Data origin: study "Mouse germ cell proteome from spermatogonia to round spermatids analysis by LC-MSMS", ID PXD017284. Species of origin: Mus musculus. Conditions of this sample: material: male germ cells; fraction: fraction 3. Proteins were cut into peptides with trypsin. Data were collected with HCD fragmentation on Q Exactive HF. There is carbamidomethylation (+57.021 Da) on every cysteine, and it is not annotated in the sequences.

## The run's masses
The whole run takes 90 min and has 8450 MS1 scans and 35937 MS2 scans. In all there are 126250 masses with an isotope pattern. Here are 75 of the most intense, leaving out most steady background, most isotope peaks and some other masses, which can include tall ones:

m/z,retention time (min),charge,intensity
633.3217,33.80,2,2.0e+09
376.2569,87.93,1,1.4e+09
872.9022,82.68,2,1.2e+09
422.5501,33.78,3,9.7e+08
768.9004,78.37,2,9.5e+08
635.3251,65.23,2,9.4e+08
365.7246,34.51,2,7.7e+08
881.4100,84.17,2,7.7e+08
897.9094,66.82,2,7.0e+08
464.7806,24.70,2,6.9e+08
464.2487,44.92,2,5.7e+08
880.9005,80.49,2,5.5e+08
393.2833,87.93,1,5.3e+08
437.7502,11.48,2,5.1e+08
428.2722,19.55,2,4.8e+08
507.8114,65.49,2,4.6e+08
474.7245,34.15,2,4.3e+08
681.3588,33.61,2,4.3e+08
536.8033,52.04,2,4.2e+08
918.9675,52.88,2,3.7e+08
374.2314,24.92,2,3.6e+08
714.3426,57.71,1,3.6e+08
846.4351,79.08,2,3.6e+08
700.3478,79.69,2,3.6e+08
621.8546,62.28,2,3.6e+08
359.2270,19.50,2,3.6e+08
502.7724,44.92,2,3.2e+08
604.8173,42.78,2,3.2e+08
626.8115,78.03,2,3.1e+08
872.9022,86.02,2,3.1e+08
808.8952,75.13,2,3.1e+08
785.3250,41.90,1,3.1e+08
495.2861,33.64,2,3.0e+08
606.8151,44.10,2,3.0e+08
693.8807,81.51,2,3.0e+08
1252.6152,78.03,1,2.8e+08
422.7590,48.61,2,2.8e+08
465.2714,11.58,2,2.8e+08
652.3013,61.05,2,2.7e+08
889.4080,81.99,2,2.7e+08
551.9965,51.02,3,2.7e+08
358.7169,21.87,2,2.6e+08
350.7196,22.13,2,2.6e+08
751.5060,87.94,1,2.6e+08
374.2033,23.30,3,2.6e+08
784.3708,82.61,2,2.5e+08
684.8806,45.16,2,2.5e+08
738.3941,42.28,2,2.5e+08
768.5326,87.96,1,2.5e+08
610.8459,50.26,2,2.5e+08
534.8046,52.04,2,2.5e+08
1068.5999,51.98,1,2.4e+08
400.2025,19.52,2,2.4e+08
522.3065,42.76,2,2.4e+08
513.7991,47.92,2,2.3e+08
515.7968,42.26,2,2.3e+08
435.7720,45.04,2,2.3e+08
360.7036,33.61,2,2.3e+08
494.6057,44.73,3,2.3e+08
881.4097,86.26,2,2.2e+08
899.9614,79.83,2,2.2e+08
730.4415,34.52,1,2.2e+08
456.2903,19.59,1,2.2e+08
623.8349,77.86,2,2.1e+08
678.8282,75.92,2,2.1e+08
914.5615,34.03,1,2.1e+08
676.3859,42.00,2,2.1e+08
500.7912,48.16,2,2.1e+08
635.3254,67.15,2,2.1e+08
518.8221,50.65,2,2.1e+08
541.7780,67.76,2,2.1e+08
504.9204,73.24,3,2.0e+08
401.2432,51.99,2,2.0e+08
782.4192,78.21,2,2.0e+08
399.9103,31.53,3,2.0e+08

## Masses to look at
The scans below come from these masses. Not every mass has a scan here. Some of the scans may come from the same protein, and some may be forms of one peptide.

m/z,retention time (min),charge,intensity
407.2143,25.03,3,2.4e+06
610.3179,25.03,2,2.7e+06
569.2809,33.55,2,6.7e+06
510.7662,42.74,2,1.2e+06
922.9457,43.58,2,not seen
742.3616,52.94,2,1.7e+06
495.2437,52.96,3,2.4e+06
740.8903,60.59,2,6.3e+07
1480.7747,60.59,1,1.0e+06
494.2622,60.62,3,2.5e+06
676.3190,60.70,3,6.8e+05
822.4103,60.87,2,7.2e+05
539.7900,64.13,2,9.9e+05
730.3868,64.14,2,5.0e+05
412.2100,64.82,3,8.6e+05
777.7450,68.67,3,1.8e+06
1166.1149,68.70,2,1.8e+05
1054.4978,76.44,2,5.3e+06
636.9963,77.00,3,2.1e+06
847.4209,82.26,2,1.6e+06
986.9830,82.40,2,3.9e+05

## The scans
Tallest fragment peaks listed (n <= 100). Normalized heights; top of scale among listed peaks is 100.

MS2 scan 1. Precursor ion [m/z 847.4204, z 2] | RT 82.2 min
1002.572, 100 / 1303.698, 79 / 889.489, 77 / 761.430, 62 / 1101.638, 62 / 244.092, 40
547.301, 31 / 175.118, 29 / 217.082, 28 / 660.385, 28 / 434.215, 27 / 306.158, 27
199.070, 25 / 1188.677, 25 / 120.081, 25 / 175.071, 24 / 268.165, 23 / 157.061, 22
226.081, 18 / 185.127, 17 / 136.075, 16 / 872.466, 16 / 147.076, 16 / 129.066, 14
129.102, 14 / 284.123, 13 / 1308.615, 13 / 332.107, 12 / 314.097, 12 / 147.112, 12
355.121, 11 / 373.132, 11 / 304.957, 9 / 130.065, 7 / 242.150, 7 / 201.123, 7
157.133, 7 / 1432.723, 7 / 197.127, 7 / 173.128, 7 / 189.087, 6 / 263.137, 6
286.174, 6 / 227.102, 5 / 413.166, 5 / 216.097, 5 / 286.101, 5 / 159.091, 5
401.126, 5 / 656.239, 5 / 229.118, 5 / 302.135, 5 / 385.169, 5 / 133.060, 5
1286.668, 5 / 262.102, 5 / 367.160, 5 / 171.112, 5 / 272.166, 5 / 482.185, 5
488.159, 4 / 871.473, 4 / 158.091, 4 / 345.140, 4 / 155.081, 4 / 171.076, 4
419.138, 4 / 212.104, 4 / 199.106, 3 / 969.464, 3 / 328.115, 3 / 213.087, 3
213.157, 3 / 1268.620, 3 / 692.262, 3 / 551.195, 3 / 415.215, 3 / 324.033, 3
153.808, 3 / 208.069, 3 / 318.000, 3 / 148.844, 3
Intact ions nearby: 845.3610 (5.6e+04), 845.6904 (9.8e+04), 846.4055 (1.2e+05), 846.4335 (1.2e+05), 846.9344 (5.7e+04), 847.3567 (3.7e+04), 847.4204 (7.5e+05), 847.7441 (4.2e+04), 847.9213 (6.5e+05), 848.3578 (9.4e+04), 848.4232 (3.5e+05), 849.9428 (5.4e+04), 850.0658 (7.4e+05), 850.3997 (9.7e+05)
Peptide call: SSSEN(deam)SVLQTLLQMR
Est. probability: 99%
Peaks accounted for:
147.076	a2
157.061	b2-18
158.091	y1-17
175.071	b2
175.118	y1
189.087	int SE-28
199.070	int SE-18
213.157	int VL
217.082	int SE
242.150	int LQ
244.092	b3-18
262.102	b3
284.123	int N(deam)SV-18
302.135	int N(deam)SV
306.158	y2
314.097	int SEN(deam)-18
332.107	int SEN(deam)
373.132	b4-18
415.215	int N(deam)SVL
419.138	int SSEN(deam)
434.215	y3
488.159	b5-18
547.301	y4
660.385	y5
761.430	y6
871.473	y7-18
872.466	y7-17
889.489	y7
1002.572	y8
1101.638	y9
1188.677	y10
1286.668	y11-17
1303.698	y11

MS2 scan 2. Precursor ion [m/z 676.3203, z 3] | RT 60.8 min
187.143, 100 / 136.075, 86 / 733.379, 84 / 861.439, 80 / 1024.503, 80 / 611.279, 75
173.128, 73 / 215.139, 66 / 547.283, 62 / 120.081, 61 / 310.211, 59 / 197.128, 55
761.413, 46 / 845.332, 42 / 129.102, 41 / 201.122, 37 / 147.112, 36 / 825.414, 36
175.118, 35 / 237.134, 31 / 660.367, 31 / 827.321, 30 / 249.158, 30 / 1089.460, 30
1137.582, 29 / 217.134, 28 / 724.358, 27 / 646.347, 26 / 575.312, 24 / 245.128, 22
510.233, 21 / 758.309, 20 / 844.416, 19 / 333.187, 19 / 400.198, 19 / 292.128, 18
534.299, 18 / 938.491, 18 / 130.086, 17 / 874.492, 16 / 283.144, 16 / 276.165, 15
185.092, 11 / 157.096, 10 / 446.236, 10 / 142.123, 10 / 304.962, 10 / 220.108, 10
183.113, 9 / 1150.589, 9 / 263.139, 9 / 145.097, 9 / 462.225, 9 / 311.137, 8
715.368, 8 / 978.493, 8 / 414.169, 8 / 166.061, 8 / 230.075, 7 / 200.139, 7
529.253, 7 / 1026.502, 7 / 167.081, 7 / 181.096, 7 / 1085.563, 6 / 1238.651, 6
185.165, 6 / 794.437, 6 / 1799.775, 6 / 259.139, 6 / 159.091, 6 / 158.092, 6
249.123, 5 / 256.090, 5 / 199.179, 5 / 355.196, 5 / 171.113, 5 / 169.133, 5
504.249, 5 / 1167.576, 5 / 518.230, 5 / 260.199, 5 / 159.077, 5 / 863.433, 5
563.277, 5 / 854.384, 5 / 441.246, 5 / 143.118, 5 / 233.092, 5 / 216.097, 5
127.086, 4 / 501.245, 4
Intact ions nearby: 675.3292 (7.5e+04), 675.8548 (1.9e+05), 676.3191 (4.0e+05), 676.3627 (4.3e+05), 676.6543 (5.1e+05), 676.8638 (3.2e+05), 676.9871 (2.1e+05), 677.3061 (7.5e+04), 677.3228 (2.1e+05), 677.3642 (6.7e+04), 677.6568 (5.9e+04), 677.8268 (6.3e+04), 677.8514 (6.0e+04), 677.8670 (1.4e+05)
Peptide call: VHYENN(deam)SPFLTITSM(ox)TR
Est. probability: 55%
Alternatives: VHYEN(deam)NSPFLTITSM(ox)TR (40%)
These differ only in where the modification sits.
Peaks accounted for, assuming the first:
120.081	imm. F
136.075	imm. Y
158.092	y1-17
175.118	y1
237.134	b2
259.139	y2-17
276.165	y2
400.198	b3
414.169	b7-18^2
446.236	y4-64
510.233	y4
547.283	y5-64
611.279	y5
660.367	y6-64
724.358	y6
758.309	b6
761.413	y7-64
825.414	y7
827.321	b7-18
845.332	b7
874.492	y8-64
938.491	y8
1085.563	y9
1089.460	b9

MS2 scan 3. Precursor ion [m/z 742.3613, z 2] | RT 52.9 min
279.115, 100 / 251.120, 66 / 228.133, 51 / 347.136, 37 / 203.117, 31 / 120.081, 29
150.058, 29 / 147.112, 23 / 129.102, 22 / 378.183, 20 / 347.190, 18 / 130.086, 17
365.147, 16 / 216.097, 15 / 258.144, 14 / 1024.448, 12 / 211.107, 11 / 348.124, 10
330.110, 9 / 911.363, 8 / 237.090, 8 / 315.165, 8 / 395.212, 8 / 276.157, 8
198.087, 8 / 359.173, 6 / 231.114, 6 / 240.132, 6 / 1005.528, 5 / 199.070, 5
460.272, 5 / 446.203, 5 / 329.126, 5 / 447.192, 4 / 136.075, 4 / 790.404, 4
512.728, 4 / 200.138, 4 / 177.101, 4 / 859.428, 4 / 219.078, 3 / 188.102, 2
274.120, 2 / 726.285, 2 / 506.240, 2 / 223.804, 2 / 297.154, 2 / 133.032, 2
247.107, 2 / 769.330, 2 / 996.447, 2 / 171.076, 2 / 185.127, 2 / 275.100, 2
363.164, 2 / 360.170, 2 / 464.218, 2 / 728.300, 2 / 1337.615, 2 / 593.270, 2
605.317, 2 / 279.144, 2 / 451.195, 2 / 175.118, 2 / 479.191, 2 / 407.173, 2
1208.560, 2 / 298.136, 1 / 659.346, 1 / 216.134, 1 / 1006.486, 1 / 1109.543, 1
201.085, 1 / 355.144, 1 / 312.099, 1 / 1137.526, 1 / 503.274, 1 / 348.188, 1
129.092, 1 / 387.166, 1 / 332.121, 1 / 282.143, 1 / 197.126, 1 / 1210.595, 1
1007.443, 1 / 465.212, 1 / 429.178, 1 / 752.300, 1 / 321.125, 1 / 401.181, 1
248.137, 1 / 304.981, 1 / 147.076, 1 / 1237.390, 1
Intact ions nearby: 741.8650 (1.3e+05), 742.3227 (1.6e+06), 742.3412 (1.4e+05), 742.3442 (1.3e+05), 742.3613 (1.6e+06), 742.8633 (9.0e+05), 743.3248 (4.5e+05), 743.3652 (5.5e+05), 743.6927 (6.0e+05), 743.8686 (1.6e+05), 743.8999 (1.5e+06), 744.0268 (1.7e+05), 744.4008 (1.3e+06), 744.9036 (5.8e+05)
Peptide call: AKCTEYLDRAEK
Est. probability: 85%
Peaks accounted for:
129.102	y1-18
130.086	y1-17
136.075	imm. Y
147.112	y1
200.138	b2
258.144	y2-18
276.157	y2
347.190	y3
360.170	b3
1006.486	y8-17
1109.543	a9
1137.526	b9
1208.560	b10
1337.615	b11

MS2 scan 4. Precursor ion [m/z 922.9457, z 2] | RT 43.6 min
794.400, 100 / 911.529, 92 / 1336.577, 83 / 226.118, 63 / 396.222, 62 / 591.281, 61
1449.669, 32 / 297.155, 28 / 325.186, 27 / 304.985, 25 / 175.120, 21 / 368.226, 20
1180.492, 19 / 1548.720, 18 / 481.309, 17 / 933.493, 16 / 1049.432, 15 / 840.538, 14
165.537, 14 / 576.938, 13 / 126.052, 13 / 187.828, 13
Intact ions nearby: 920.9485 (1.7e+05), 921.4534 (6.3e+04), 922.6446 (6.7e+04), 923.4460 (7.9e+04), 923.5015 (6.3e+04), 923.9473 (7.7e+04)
Peptide call: APQVIGVMQSQN(deam)SSAGNR
Est. probability: 85%
Peaks accounted for:
175.120	y1
226.118	int PQ
297.155	b3
325.186	int PQV
368.226	a4
396.222	b4
591.281	y6
1180.492	y11
1336.577	y13
1449.669	y14
1548.720	y15

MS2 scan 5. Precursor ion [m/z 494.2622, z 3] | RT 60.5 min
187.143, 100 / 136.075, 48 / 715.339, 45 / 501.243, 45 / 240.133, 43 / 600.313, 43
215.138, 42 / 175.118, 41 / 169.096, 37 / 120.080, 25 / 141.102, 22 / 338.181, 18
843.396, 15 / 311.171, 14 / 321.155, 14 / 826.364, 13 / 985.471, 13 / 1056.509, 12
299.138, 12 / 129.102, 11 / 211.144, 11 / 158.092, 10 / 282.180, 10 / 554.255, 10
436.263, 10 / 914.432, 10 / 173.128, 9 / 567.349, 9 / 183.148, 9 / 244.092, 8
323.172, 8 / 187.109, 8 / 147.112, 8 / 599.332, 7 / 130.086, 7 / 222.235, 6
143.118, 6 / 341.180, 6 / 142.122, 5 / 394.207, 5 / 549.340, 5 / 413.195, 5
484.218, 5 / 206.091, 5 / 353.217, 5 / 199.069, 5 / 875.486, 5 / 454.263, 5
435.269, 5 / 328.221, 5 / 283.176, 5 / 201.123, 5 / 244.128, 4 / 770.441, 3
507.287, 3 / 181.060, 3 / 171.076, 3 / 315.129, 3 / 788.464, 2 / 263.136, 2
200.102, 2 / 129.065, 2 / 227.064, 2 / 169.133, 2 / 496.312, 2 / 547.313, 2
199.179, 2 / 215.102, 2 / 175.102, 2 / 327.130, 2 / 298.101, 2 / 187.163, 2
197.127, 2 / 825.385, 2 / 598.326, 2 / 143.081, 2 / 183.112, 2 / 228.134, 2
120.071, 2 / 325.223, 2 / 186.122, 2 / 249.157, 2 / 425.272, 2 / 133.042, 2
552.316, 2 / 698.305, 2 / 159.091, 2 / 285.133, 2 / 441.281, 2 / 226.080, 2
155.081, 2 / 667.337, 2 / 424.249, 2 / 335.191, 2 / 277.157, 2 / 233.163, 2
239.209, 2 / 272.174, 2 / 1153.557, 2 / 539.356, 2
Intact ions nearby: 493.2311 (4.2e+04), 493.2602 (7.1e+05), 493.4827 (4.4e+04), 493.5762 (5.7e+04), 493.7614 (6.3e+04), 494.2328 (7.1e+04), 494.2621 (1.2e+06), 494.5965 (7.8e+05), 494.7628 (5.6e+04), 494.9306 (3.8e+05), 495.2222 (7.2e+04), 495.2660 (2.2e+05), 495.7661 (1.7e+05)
Peptide call: TILPAAAQDVYYR
Est. probability: 99%
Peaks accounted for:
136.075	imm. Y
141.102	int PA-28
143.081	int AA
158.092	y1-17
169.096	int PA
175.118	y1
183.148	int LP-28
187.143	a2
197.127	b2-18
200.102	int AQ
211.144	int LP
215.102	int DV
215.138	b2
240.133	int PAA
244.092	int QD
263.136	int VY
282.180	int LPA
311.171	int PAAA
315.129	int AQD
321.155	y2-17
328.221	b3
338.181	y2
353.217	int LPAA
413.195	y6-18^2
425.272	b4
484.218	y3-17
496.312	b5
501.243	y3
539.356	a6
549.340	b6-18
554.255	int PAAAQD
567.349	b6
600.313	y4
698.305	y5-17
715.339	y5
825.385	y6-18
826.364	y6-17
843.396	y6
914.432	y7
985.471	y8
1056.509	y9
1153.557	y10

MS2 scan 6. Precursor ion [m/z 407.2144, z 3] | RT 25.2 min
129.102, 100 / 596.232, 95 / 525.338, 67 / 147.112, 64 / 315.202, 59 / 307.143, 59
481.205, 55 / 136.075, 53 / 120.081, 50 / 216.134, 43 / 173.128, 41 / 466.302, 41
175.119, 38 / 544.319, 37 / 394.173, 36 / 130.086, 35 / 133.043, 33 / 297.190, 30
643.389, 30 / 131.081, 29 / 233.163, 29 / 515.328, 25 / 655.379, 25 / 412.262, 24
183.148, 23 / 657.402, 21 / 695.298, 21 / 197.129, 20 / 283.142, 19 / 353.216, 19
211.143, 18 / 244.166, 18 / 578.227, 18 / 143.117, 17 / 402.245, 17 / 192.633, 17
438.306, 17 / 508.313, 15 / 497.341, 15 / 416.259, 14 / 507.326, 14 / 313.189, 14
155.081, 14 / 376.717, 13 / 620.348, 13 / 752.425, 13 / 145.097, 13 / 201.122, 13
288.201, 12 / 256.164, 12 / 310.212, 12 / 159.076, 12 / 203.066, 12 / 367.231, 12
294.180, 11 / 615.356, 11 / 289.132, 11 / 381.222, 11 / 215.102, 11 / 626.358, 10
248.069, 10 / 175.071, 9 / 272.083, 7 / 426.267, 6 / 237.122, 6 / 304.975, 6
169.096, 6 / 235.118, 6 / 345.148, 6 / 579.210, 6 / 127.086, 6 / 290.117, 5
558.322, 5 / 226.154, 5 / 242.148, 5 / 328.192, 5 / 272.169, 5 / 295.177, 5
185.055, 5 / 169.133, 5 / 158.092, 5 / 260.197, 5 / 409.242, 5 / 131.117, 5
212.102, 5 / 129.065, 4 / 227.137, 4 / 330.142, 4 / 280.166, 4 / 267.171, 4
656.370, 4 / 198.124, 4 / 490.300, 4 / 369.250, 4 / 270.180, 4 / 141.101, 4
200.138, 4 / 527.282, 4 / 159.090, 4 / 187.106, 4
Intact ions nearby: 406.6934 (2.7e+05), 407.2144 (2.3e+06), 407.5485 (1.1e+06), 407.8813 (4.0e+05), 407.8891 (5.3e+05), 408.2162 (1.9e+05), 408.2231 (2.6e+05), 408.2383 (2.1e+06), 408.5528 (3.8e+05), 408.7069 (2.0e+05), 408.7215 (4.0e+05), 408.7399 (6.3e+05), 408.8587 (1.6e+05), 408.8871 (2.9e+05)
Peptide call: SKVPLVDSSCK
Est. probability: 99%
Peaks accounted for:
129.102	y1-18
130.086	y1-17
133.043	imm. C(cam)
147.112	y1
198.124	b2-18
216.134	b2
289.132	y2-18
290.117	y2-17
297.190	b3-18
307.143	y2
310.212	int VPL
315.202	b3
394.173	y3
438.306	int KVPL
481.205	y4
497.341	a5
507.326	b5-18
508.313	b5-17
525.338	b5
578.227	y5-18
579.210	y5-17
596.232	y5
695.298	y6

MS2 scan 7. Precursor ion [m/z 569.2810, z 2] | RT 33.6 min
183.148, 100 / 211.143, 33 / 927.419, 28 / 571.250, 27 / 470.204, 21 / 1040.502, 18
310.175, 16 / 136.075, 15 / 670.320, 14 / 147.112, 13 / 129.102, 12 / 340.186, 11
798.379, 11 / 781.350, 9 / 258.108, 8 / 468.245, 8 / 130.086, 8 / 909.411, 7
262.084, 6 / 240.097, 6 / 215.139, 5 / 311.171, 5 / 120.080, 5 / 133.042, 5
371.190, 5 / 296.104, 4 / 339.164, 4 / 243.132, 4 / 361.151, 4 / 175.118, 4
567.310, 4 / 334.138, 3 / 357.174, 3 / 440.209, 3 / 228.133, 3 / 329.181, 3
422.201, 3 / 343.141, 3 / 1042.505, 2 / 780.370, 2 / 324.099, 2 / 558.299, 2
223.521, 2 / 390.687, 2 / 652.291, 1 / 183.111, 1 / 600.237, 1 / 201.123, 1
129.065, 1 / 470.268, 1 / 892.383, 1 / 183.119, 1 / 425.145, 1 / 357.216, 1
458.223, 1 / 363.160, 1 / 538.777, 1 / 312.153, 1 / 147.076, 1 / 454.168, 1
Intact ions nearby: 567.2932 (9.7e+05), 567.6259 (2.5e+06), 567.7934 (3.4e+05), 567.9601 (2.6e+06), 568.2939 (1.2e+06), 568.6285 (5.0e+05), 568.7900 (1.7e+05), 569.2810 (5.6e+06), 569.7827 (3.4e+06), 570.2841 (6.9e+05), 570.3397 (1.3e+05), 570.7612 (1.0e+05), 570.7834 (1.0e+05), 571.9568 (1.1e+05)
Peptide call: PLEQVTCYK
Est. probability: 99%
Peaks accounted for:
129.102	y1-18
130.086	y1-17
133.042	imm. C(cam)
136.075	imm. Y
147.112	y1
183.111	int VT-18
183.148	a2
201.123	int VT
211.143	b2
215.139	int LE-28
228.133	int QV
240.097	int EQ-18
243.132	int LE
258.108	int EQ
262.084	int TC
296.104	int CY-28
310.175	y2
311.171	int QVT-18
324.099	int CY
329.181	int QVT
339.164	int EQV-18
340.186	b3
343.141	int VTC-18
357.174	int EQV
361.151	int VTC
371.190	int LEQ
390.687	y6-18^2
425.145	int TCY
458.223	int EQVT
468.245	b4
470.204	y3
567.310	b5
571.250	y4
670.320	y5
780.370	y6-18
781.350	y6-17
798.379	y6
909.411	y7-18
927.419	y7
1040.502	y8

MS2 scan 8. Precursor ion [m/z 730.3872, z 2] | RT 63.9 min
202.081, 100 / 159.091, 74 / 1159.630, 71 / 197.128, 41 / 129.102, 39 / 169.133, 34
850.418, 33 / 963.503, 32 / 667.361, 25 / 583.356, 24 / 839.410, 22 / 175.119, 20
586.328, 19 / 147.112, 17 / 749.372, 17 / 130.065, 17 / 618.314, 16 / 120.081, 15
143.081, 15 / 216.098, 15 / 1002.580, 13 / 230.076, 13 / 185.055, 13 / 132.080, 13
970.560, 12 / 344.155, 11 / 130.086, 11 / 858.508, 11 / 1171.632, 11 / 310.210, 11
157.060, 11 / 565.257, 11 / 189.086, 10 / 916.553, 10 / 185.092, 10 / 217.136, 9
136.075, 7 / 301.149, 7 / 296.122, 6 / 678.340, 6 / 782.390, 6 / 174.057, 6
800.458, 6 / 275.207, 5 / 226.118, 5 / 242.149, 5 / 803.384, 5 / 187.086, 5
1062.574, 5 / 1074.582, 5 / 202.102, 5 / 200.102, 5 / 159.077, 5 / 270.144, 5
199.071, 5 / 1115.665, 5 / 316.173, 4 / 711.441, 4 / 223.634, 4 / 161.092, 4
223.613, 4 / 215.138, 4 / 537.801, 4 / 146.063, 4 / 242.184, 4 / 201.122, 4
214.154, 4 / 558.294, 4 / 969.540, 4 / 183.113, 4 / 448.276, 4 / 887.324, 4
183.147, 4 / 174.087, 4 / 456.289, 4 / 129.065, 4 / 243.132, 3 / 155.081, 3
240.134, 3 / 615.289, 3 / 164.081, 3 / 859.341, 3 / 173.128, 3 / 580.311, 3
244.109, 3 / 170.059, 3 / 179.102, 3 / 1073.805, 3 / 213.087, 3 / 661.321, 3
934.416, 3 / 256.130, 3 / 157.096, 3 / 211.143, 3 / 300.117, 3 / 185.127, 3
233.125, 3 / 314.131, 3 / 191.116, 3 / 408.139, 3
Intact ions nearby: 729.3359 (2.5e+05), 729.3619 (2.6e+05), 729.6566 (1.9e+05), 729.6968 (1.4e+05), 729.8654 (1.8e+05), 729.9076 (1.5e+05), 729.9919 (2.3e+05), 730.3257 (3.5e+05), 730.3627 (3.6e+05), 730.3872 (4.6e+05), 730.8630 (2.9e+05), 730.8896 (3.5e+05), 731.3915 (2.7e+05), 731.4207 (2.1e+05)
Peptide call: SNVPVLTALSSESR
Est. probability: 99%
Peaks accounted for:
174.087	a2
175.119	y1
185.055	b2-17
202.081	b2
301.149	b3
310.210	int PVL
565.257	y5
580.311	y11^2
661.321	y6-17
678.340	y6
749.372	y7
850.418	y8
963.503	y9
1062.574	y10
1159.630	y11

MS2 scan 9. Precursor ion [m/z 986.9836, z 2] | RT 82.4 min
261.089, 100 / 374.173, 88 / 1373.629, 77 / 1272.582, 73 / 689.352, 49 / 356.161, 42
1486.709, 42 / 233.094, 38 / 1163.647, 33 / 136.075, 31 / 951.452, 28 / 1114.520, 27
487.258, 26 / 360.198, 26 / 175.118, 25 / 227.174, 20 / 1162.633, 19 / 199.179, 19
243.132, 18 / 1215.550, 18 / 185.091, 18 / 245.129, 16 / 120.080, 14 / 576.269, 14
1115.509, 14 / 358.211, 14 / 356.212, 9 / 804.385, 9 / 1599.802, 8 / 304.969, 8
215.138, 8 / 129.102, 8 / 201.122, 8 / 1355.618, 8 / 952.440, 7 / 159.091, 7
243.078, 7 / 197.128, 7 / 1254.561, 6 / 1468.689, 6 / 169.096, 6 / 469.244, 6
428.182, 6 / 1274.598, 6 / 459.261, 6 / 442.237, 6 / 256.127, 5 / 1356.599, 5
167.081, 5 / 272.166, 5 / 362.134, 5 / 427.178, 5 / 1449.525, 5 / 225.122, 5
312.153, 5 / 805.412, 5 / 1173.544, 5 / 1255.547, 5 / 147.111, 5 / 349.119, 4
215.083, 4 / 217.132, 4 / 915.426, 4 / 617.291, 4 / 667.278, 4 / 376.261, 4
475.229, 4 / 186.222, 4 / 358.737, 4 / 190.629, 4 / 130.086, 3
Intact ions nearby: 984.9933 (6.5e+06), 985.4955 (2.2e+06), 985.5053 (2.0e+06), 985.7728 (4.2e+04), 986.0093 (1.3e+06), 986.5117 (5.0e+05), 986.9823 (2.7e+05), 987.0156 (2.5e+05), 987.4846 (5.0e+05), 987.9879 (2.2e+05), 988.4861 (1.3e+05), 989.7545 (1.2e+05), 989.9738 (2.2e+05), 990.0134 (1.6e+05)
Peptide call: EMLLLTGTYFDLSEGQR
Est. probability: 99%
Peaks accounted for:
120.080	imm. F
136.075	imm. Y
175.118	y1
197.128	int LT-18
199.179	int LL-28
201.122	int LS
215.138	int LT
227.174	int LL
233.094	a2
243.078	b2-18
245.129	int ML
261.089	b2
356.161	b3-18
360.198	y3
374.173	b3
459.261	a4
469.244	b4-18
487.258	b4
576.269	y5
689.352	y6
804.385	y7
951.452	y8
1114.520	y9
1215.550	y10
1254.561	y11-18
1255.547	y11-17
1272.582	y11
1355.618	y12-18
1356.599	y12-17
1373.629	y12
1468.689	y13-18
1486.709	y13
1599.802	y14

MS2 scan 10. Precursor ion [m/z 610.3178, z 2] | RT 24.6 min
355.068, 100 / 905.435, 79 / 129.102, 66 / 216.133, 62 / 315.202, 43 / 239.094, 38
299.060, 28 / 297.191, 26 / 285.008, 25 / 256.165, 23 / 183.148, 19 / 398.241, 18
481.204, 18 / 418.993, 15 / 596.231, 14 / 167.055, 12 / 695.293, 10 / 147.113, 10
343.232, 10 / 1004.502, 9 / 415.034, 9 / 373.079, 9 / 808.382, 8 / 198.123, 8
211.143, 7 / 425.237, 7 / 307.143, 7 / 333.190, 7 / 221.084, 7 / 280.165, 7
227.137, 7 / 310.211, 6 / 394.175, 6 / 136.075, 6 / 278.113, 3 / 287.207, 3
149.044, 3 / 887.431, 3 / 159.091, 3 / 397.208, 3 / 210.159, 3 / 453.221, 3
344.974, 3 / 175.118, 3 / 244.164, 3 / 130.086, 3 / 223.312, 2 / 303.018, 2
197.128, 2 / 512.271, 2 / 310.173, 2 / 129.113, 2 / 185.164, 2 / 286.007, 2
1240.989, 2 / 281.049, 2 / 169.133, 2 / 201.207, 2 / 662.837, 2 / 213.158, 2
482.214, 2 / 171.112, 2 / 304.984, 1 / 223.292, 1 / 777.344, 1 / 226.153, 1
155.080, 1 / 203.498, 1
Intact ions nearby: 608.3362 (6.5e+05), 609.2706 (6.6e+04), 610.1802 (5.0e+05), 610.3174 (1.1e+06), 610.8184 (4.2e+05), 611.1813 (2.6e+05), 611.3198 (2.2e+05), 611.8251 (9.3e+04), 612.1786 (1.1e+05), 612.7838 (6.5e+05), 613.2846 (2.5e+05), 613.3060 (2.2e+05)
Same neutral mass as scan 6, in a different charge state. Recurring here: that scan's b2, b3, y1, y2, y3, y4, y5 and y6.
Peptide call: SKVPLVDSSCK
Est. probability: 99%
Peaks accounted for:
129.102	y1-18
130.086	y1-17
147.113	y1
198.123	b2-18
216.133	b2
287.207	a3
297.191	b3-18
307.143	y2
310.211	int VPL
315.202	b3
394.175	y3
425.237	int PLVD
453.221	y8^2
481.204	y4
512.271	int PLVDS
596.231	y5
695.293	y6
808.382	y7
887.431	y8-18
905.435	y8
1004.502	y9

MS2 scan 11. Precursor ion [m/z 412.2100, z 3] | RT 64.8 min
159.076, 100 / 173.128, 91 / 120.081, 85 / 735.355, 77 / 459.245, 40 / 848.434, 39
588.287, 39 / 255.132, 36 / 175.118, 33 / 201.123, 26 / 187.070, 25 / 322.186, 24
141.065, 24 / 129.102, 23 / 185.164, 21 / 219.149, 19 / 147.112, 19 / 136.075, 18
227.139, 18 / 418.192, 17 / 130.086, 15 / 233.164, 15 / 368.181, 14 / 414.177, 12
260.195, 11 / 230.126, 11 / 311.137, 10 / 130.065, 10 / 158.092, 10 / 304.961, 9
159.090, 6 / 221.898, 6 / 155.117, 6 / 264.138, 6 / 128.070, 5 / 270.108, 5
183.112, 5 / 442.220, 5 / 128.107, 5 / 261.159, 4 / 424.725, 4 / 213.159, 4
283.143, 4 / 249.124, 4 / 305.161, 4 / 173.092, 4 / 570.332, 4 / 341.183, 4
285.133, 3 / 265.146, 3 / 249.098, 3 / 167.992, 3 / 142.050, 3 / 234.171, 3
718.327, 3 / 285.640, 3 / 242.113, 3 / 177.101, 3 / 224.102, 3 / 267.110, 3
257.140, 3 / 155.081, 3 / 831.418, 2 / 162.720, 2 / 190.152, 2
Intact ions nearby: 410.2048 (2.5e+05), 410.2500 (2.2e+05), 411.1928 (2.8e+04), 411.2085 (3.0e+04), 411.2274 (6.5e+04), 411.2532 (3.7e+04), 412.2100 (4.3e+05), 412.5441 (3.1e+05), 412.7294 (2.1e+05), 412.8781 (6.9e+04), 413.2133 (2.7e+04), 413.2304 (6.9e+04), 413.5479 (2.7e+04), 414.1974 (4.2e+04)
Peptide call: DATVIFEHFR
Est. probability: 99%
Peaks accounted for:
120.081	imm. F
155.081	int AT-18
158.092	y1-17
159.076	a2
173.092	int AT
173.128	int TV-28
175.118	y1
183.112	int TV-18
185.164	int VI-28
187.070	b2
201.123	int TV
213.159	int VI
230.126	y3^2
233.164	int IF-28
249.098	int EH-18
257.140	int HF-28
261.159	int IF
267.110	int EH
270.108	b3-18
285.133	int HF
285.640	y4-18^2
305.161	y2-17
322.186	y2
368.181	y5^2
414.177	int FEH
424.725	y6^2
442.220	y3-17
459.245	y3
588.287	y4
718.327	y5-17
735.355	y5
831.418	y6-17
848.434	y6

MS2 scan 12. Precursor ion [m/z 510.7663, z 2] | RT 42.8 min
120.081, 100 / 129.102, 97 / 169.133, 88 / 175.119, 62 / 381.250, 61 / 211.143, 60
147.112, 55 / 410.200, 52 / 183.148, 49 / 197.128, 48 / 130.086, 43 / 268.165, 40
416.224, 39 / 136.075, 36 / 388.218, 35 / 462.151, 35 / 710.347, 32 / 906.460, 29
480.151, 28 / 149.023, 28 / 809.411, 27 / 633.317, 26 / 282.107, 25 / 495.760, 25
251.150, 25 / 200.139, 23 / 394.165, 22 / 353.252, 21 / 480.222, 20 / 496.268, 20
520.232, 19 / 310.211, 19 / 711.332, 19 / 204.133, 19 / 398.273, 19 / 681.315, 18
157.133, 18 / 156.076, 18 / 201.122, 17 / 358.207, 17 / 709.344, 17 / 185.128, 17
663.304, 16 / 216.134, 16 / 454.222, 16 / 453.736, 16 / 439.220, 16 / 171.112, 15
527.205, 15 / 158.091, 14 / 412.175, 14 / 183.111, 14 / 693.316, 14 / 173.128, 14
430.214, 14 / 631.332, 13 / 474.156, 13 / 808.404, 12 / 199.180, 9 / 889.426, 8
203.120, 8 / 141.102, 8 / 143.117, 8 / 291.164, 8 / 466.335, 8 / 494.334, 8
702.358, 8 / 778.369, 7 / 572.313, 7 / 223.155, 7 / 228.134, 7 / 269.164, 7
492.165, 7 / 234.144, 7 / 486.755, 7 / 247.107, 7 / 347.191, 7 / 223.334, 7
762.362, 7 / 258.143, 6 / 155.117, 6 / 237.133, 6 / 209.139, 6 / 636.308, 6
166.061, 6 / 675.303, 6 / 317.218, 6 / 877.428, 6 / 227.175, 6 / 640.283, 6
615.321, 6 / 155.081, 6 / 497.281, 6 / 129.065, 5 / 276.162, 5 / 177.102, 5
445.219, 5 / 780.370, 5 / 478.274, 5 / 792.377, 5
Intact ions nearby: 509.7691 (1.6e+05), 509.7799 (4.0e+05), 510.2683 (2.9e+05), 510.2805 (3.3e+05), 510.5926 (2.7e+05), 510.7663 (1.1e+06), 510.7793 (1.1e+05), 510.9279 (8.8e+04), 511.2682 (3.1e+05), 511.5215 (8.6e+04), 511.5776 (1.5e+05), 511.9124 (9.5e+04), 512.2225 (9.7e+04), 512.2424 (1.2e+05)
Peptide call: LPVALDPGSK and an aluminium ion in place of three protons (+23.958 Da), position not fixed by the fragments
Est. probability: 90%
Peaks accounted for:
129.102	y1-18
130.086	y1-17
147.112	y1
183.148	a2
211.143	b2
216.134	y2-18
234.144	y2
268.165	int PVA
291.164	y3
310.211	b3
353.252	a4
381.250	b4
388.218	y4
445.219	y9-18^2
454.222	y9^2
466.335	a5
494.334	b5
520.232	int PVALD(al)
527.205	y5
633.317	b6
640.283	y6
693.316	y7-18
711.332	y7
792.377	y8-18
889.426	y9-18

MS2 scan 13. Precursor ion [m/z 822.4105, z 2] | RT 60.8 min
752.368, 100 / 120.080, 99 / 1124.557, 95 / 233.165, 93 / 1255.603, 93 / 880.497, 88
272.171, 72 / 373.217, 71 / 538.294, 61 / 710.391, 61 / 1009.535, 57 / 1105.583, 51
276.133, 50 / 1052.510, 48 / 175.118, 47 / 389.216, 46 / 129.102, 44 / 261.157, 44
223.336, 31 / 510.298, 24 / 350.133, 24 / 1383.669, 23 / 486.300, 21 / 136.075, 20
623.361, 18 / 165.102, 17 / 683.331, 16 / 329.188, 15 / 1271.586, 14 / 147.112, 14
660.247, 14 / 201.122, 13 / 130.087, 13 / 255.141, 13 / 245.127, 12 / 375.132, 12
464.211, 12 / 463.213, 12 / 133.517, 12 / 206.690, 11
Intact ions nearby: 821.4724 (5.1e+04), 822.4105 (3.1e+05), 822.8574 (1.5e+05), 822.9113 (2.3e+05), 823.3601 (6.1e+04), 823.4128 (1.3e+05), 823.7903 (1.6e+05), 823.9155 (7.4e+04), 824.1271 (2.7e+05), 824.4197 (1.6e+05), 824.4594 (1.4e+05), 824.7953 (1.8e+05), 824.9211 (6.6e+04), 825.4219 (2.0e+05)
Peptide call: IFQMDEGLSHITPR
Est. probability: 99%
Peaks accounted for:
120.080	imm. F
175.118	y1
201.122	int LS
233.165	a2
255.141	y2-17
261.157	b2
272.171	y2
276.133	int FQ
373.217	y3
375.132	int QMD
389.216	b3
486.300	y4
623.361	y5
683.331	y12-18^2
710.391	y6
880.497	y8
1009.535	y9
1124.557	y10
1255.603	y11
1383.669	y12

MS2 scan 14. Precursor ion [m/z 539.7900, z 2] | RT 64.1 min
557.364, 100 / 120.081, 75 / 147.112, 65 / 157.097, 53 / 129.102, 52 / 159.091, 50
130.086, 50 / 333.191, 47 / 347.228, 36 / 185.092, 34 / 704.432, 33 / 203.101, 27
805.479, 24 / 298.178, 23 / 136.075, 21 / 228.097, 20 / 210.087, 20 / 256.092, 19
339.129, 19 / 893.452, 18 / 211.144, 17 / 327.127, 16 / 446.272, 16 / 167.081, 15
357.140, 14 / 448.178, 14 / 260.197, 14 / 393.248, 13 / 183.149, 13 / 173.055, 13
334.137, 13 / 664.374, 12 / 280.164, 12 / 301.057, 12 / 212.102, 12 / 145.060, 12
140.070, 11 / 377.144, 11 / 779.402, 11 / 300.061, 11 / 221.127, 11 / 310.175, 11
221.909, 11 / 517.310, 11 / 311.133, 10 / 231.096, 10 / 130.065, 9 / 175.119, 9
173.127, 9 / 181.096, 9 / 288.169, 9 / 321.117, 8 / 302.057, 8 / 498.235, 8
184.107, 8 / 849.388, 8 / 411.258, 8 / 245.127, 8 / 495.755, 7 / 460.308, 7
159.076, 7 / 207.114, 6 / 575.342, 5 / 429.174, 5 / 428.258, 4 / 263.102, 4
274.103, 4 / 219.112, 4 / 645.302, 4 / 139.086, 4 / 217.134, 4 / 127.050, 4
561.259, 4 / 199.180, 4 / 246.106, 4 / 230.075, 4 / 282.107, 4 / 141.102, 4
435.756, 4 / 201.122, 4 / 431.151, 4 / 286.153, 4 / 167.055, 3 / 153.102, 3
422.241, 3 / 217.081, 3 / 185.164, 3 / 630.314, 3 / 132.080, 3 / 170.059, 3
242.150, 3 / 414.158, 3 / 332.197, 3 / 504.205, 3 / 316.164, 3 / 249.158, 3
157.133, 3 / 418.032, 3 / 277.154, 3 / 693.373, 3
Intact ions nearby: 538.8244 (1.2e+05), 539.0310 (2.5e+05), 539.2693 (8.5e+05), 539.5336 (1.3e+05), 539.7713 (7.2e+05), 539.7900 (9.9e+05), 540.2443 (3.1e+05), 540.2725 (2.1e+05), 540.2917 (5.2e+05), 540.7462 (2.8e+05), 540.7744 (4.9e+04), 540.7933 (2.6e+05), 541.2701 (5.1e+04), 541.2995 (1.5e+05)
Peptide call: DGTTFPLSLK
Est. probability: 99%
Peaks accounted for:
120.081	imm. F
129.102	y1-18
130.086	y1-17
145.060	a2
147.112	y1
173.055	b2
246.106	a3
256.092	b3-18
260.197	y2
274.103	b3
347.228	y3
357.140	b4-18
411.258	int PLSL
460.308	y4
504.205	b5-18
557.364	y5
704.432	y6
805.479	y7
Probable co-eluting peptide: SPNDFALWK, charge 2, m/z 539.27; its peaks: b2 185.092, y2 333.191, b4 414.158, y3 446.272, y4 517.310, y6 779.402, y7 893.452

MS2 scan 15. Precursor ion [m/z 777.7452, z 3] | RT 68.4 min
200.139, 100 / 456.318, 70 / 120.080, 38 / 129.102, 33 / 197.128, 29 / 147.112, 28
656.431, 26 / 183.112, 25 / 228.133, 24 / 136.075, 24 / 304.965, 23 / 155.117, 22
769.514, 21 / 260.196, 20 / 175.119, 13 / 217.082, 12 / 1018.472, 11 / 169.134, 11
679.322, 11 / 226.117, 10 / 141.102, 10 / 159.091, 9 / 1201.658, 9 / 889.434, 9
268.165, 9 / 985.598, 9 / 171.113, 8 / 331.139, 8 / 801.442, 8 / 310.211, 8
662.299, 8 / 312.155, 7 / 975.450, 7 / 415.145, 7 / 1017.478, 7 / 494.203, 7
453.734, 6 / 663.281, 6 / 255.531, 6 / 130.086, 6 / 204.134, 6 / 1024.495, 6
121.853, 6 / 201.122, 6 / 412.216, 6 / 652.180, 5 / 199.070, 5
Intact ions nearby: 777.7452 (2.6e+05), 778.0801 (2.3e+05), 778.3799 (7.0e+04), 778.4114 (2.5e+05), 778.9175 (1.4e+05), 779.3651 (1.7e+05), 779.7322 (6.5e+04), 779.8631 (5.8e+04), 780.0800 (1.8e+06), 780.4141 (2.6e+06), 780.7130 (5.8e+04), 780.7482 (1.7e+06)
Peptide call: NLPAHGGQNQLDTSEISLPVLK
Est. probability: 90%
Peaks accounted for:
129.102	y1-18
130.086	y1-17
147.112	y1
169.134	int PV-28
183.112	int IS-18
197.128	int PV
199.070	int DT-18
200.139	a2
201.122	int IS
217.082	int DT
228.133	b2
260.196	y2
310.211	int LPV
456.318	y4
656.431	y6
769.514	y7
889.434	b9
985.598	y9
1017.478	b10
1201.658	y11

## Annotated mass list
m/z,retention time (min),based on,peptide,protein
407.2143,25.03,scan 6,SKVPLVDSSCK,Mageb4
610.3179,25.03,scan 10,SKVPLVDSSCK,Mageb4
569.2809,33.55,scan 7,PLEQVTCYK,Cpsf4
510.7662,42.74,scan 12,"LPVALDPGSK and an aluminium ion in place of three protons (+23.958 Da), position not fixed by the fragments",Rpn1
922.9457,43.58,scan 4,APQVIGVMQSQN(deam)SSAGNR,Cpsf4
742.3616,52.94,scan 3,AKCTEYLDRAEK,Vps4b
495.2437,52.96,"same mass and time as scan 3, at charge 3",AKCTEYLDRAEK,Vps4b
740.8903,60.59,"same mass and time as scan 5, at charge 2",TILPAAAQDVYYR,Rpn1
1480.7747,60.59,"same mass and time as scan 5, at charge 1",TILPAAAQDVYYR,Rpn1
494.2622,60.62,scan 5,TILPAAAQDVYYR,Rpn1
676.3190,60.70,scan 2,VHYENN(deam)SPFLTITSM(ox)TR (site uncertain),Rpn1
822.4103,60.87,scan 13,IFQMDEGLSHITPR,Usp4
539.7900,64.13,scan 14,DGTTFPLSLK,Pask
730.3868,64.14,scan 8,SNVPVLTALSSESR,Tex15
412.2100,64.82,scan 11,DATVIFEHFR,Tex15
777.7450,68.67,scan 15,NLPAHGGQNQLDTSEISLPVLK,Pask
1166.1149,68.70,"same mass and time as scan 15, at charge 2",NLPAHGGQNQLDTSEISLPVLK,Pask
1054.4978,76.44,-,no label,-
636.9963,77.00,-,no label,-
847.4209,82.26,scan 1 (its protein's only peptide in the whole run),SSSEN(deam)SVLQTLLQMR,Mrps35 (rests on one peptide)
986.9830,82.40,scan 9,EMLLLTGTYFDLSEGQR,Pask

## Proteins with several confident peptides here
- Scans 2, 5 and 12: 3 peptides of Dolichyl-diphosphooligosaccharide--protein glycosyltransferase subunit 1 (Rpn1, Q91YQ5). These scans cover residues 118-127, 217-233 and 283-295 of its 608 residues.
- Scans 4 and 7: 2 peptides of Cleavage and polyadenylation specificity factor subunit 4 (Cpsf4, Q8BQZ5). These scans cover residues 160-177 and 181-189 of its 211 residues.
- Scans 8 and 11: 2 peptides of Testis-expressed protein 15 (Tex15, F8VPN2). These scans cover residues 30-39 and 293-306 of its 2785 residues.
- Scans 9, 14 and 15: 3 peptides of PAS domain-containing serine/threonine-protein kinase (Pask, Q8CEE6). These scans cover residues 303-312, 508-529 and 859-875 of its 1383 residues.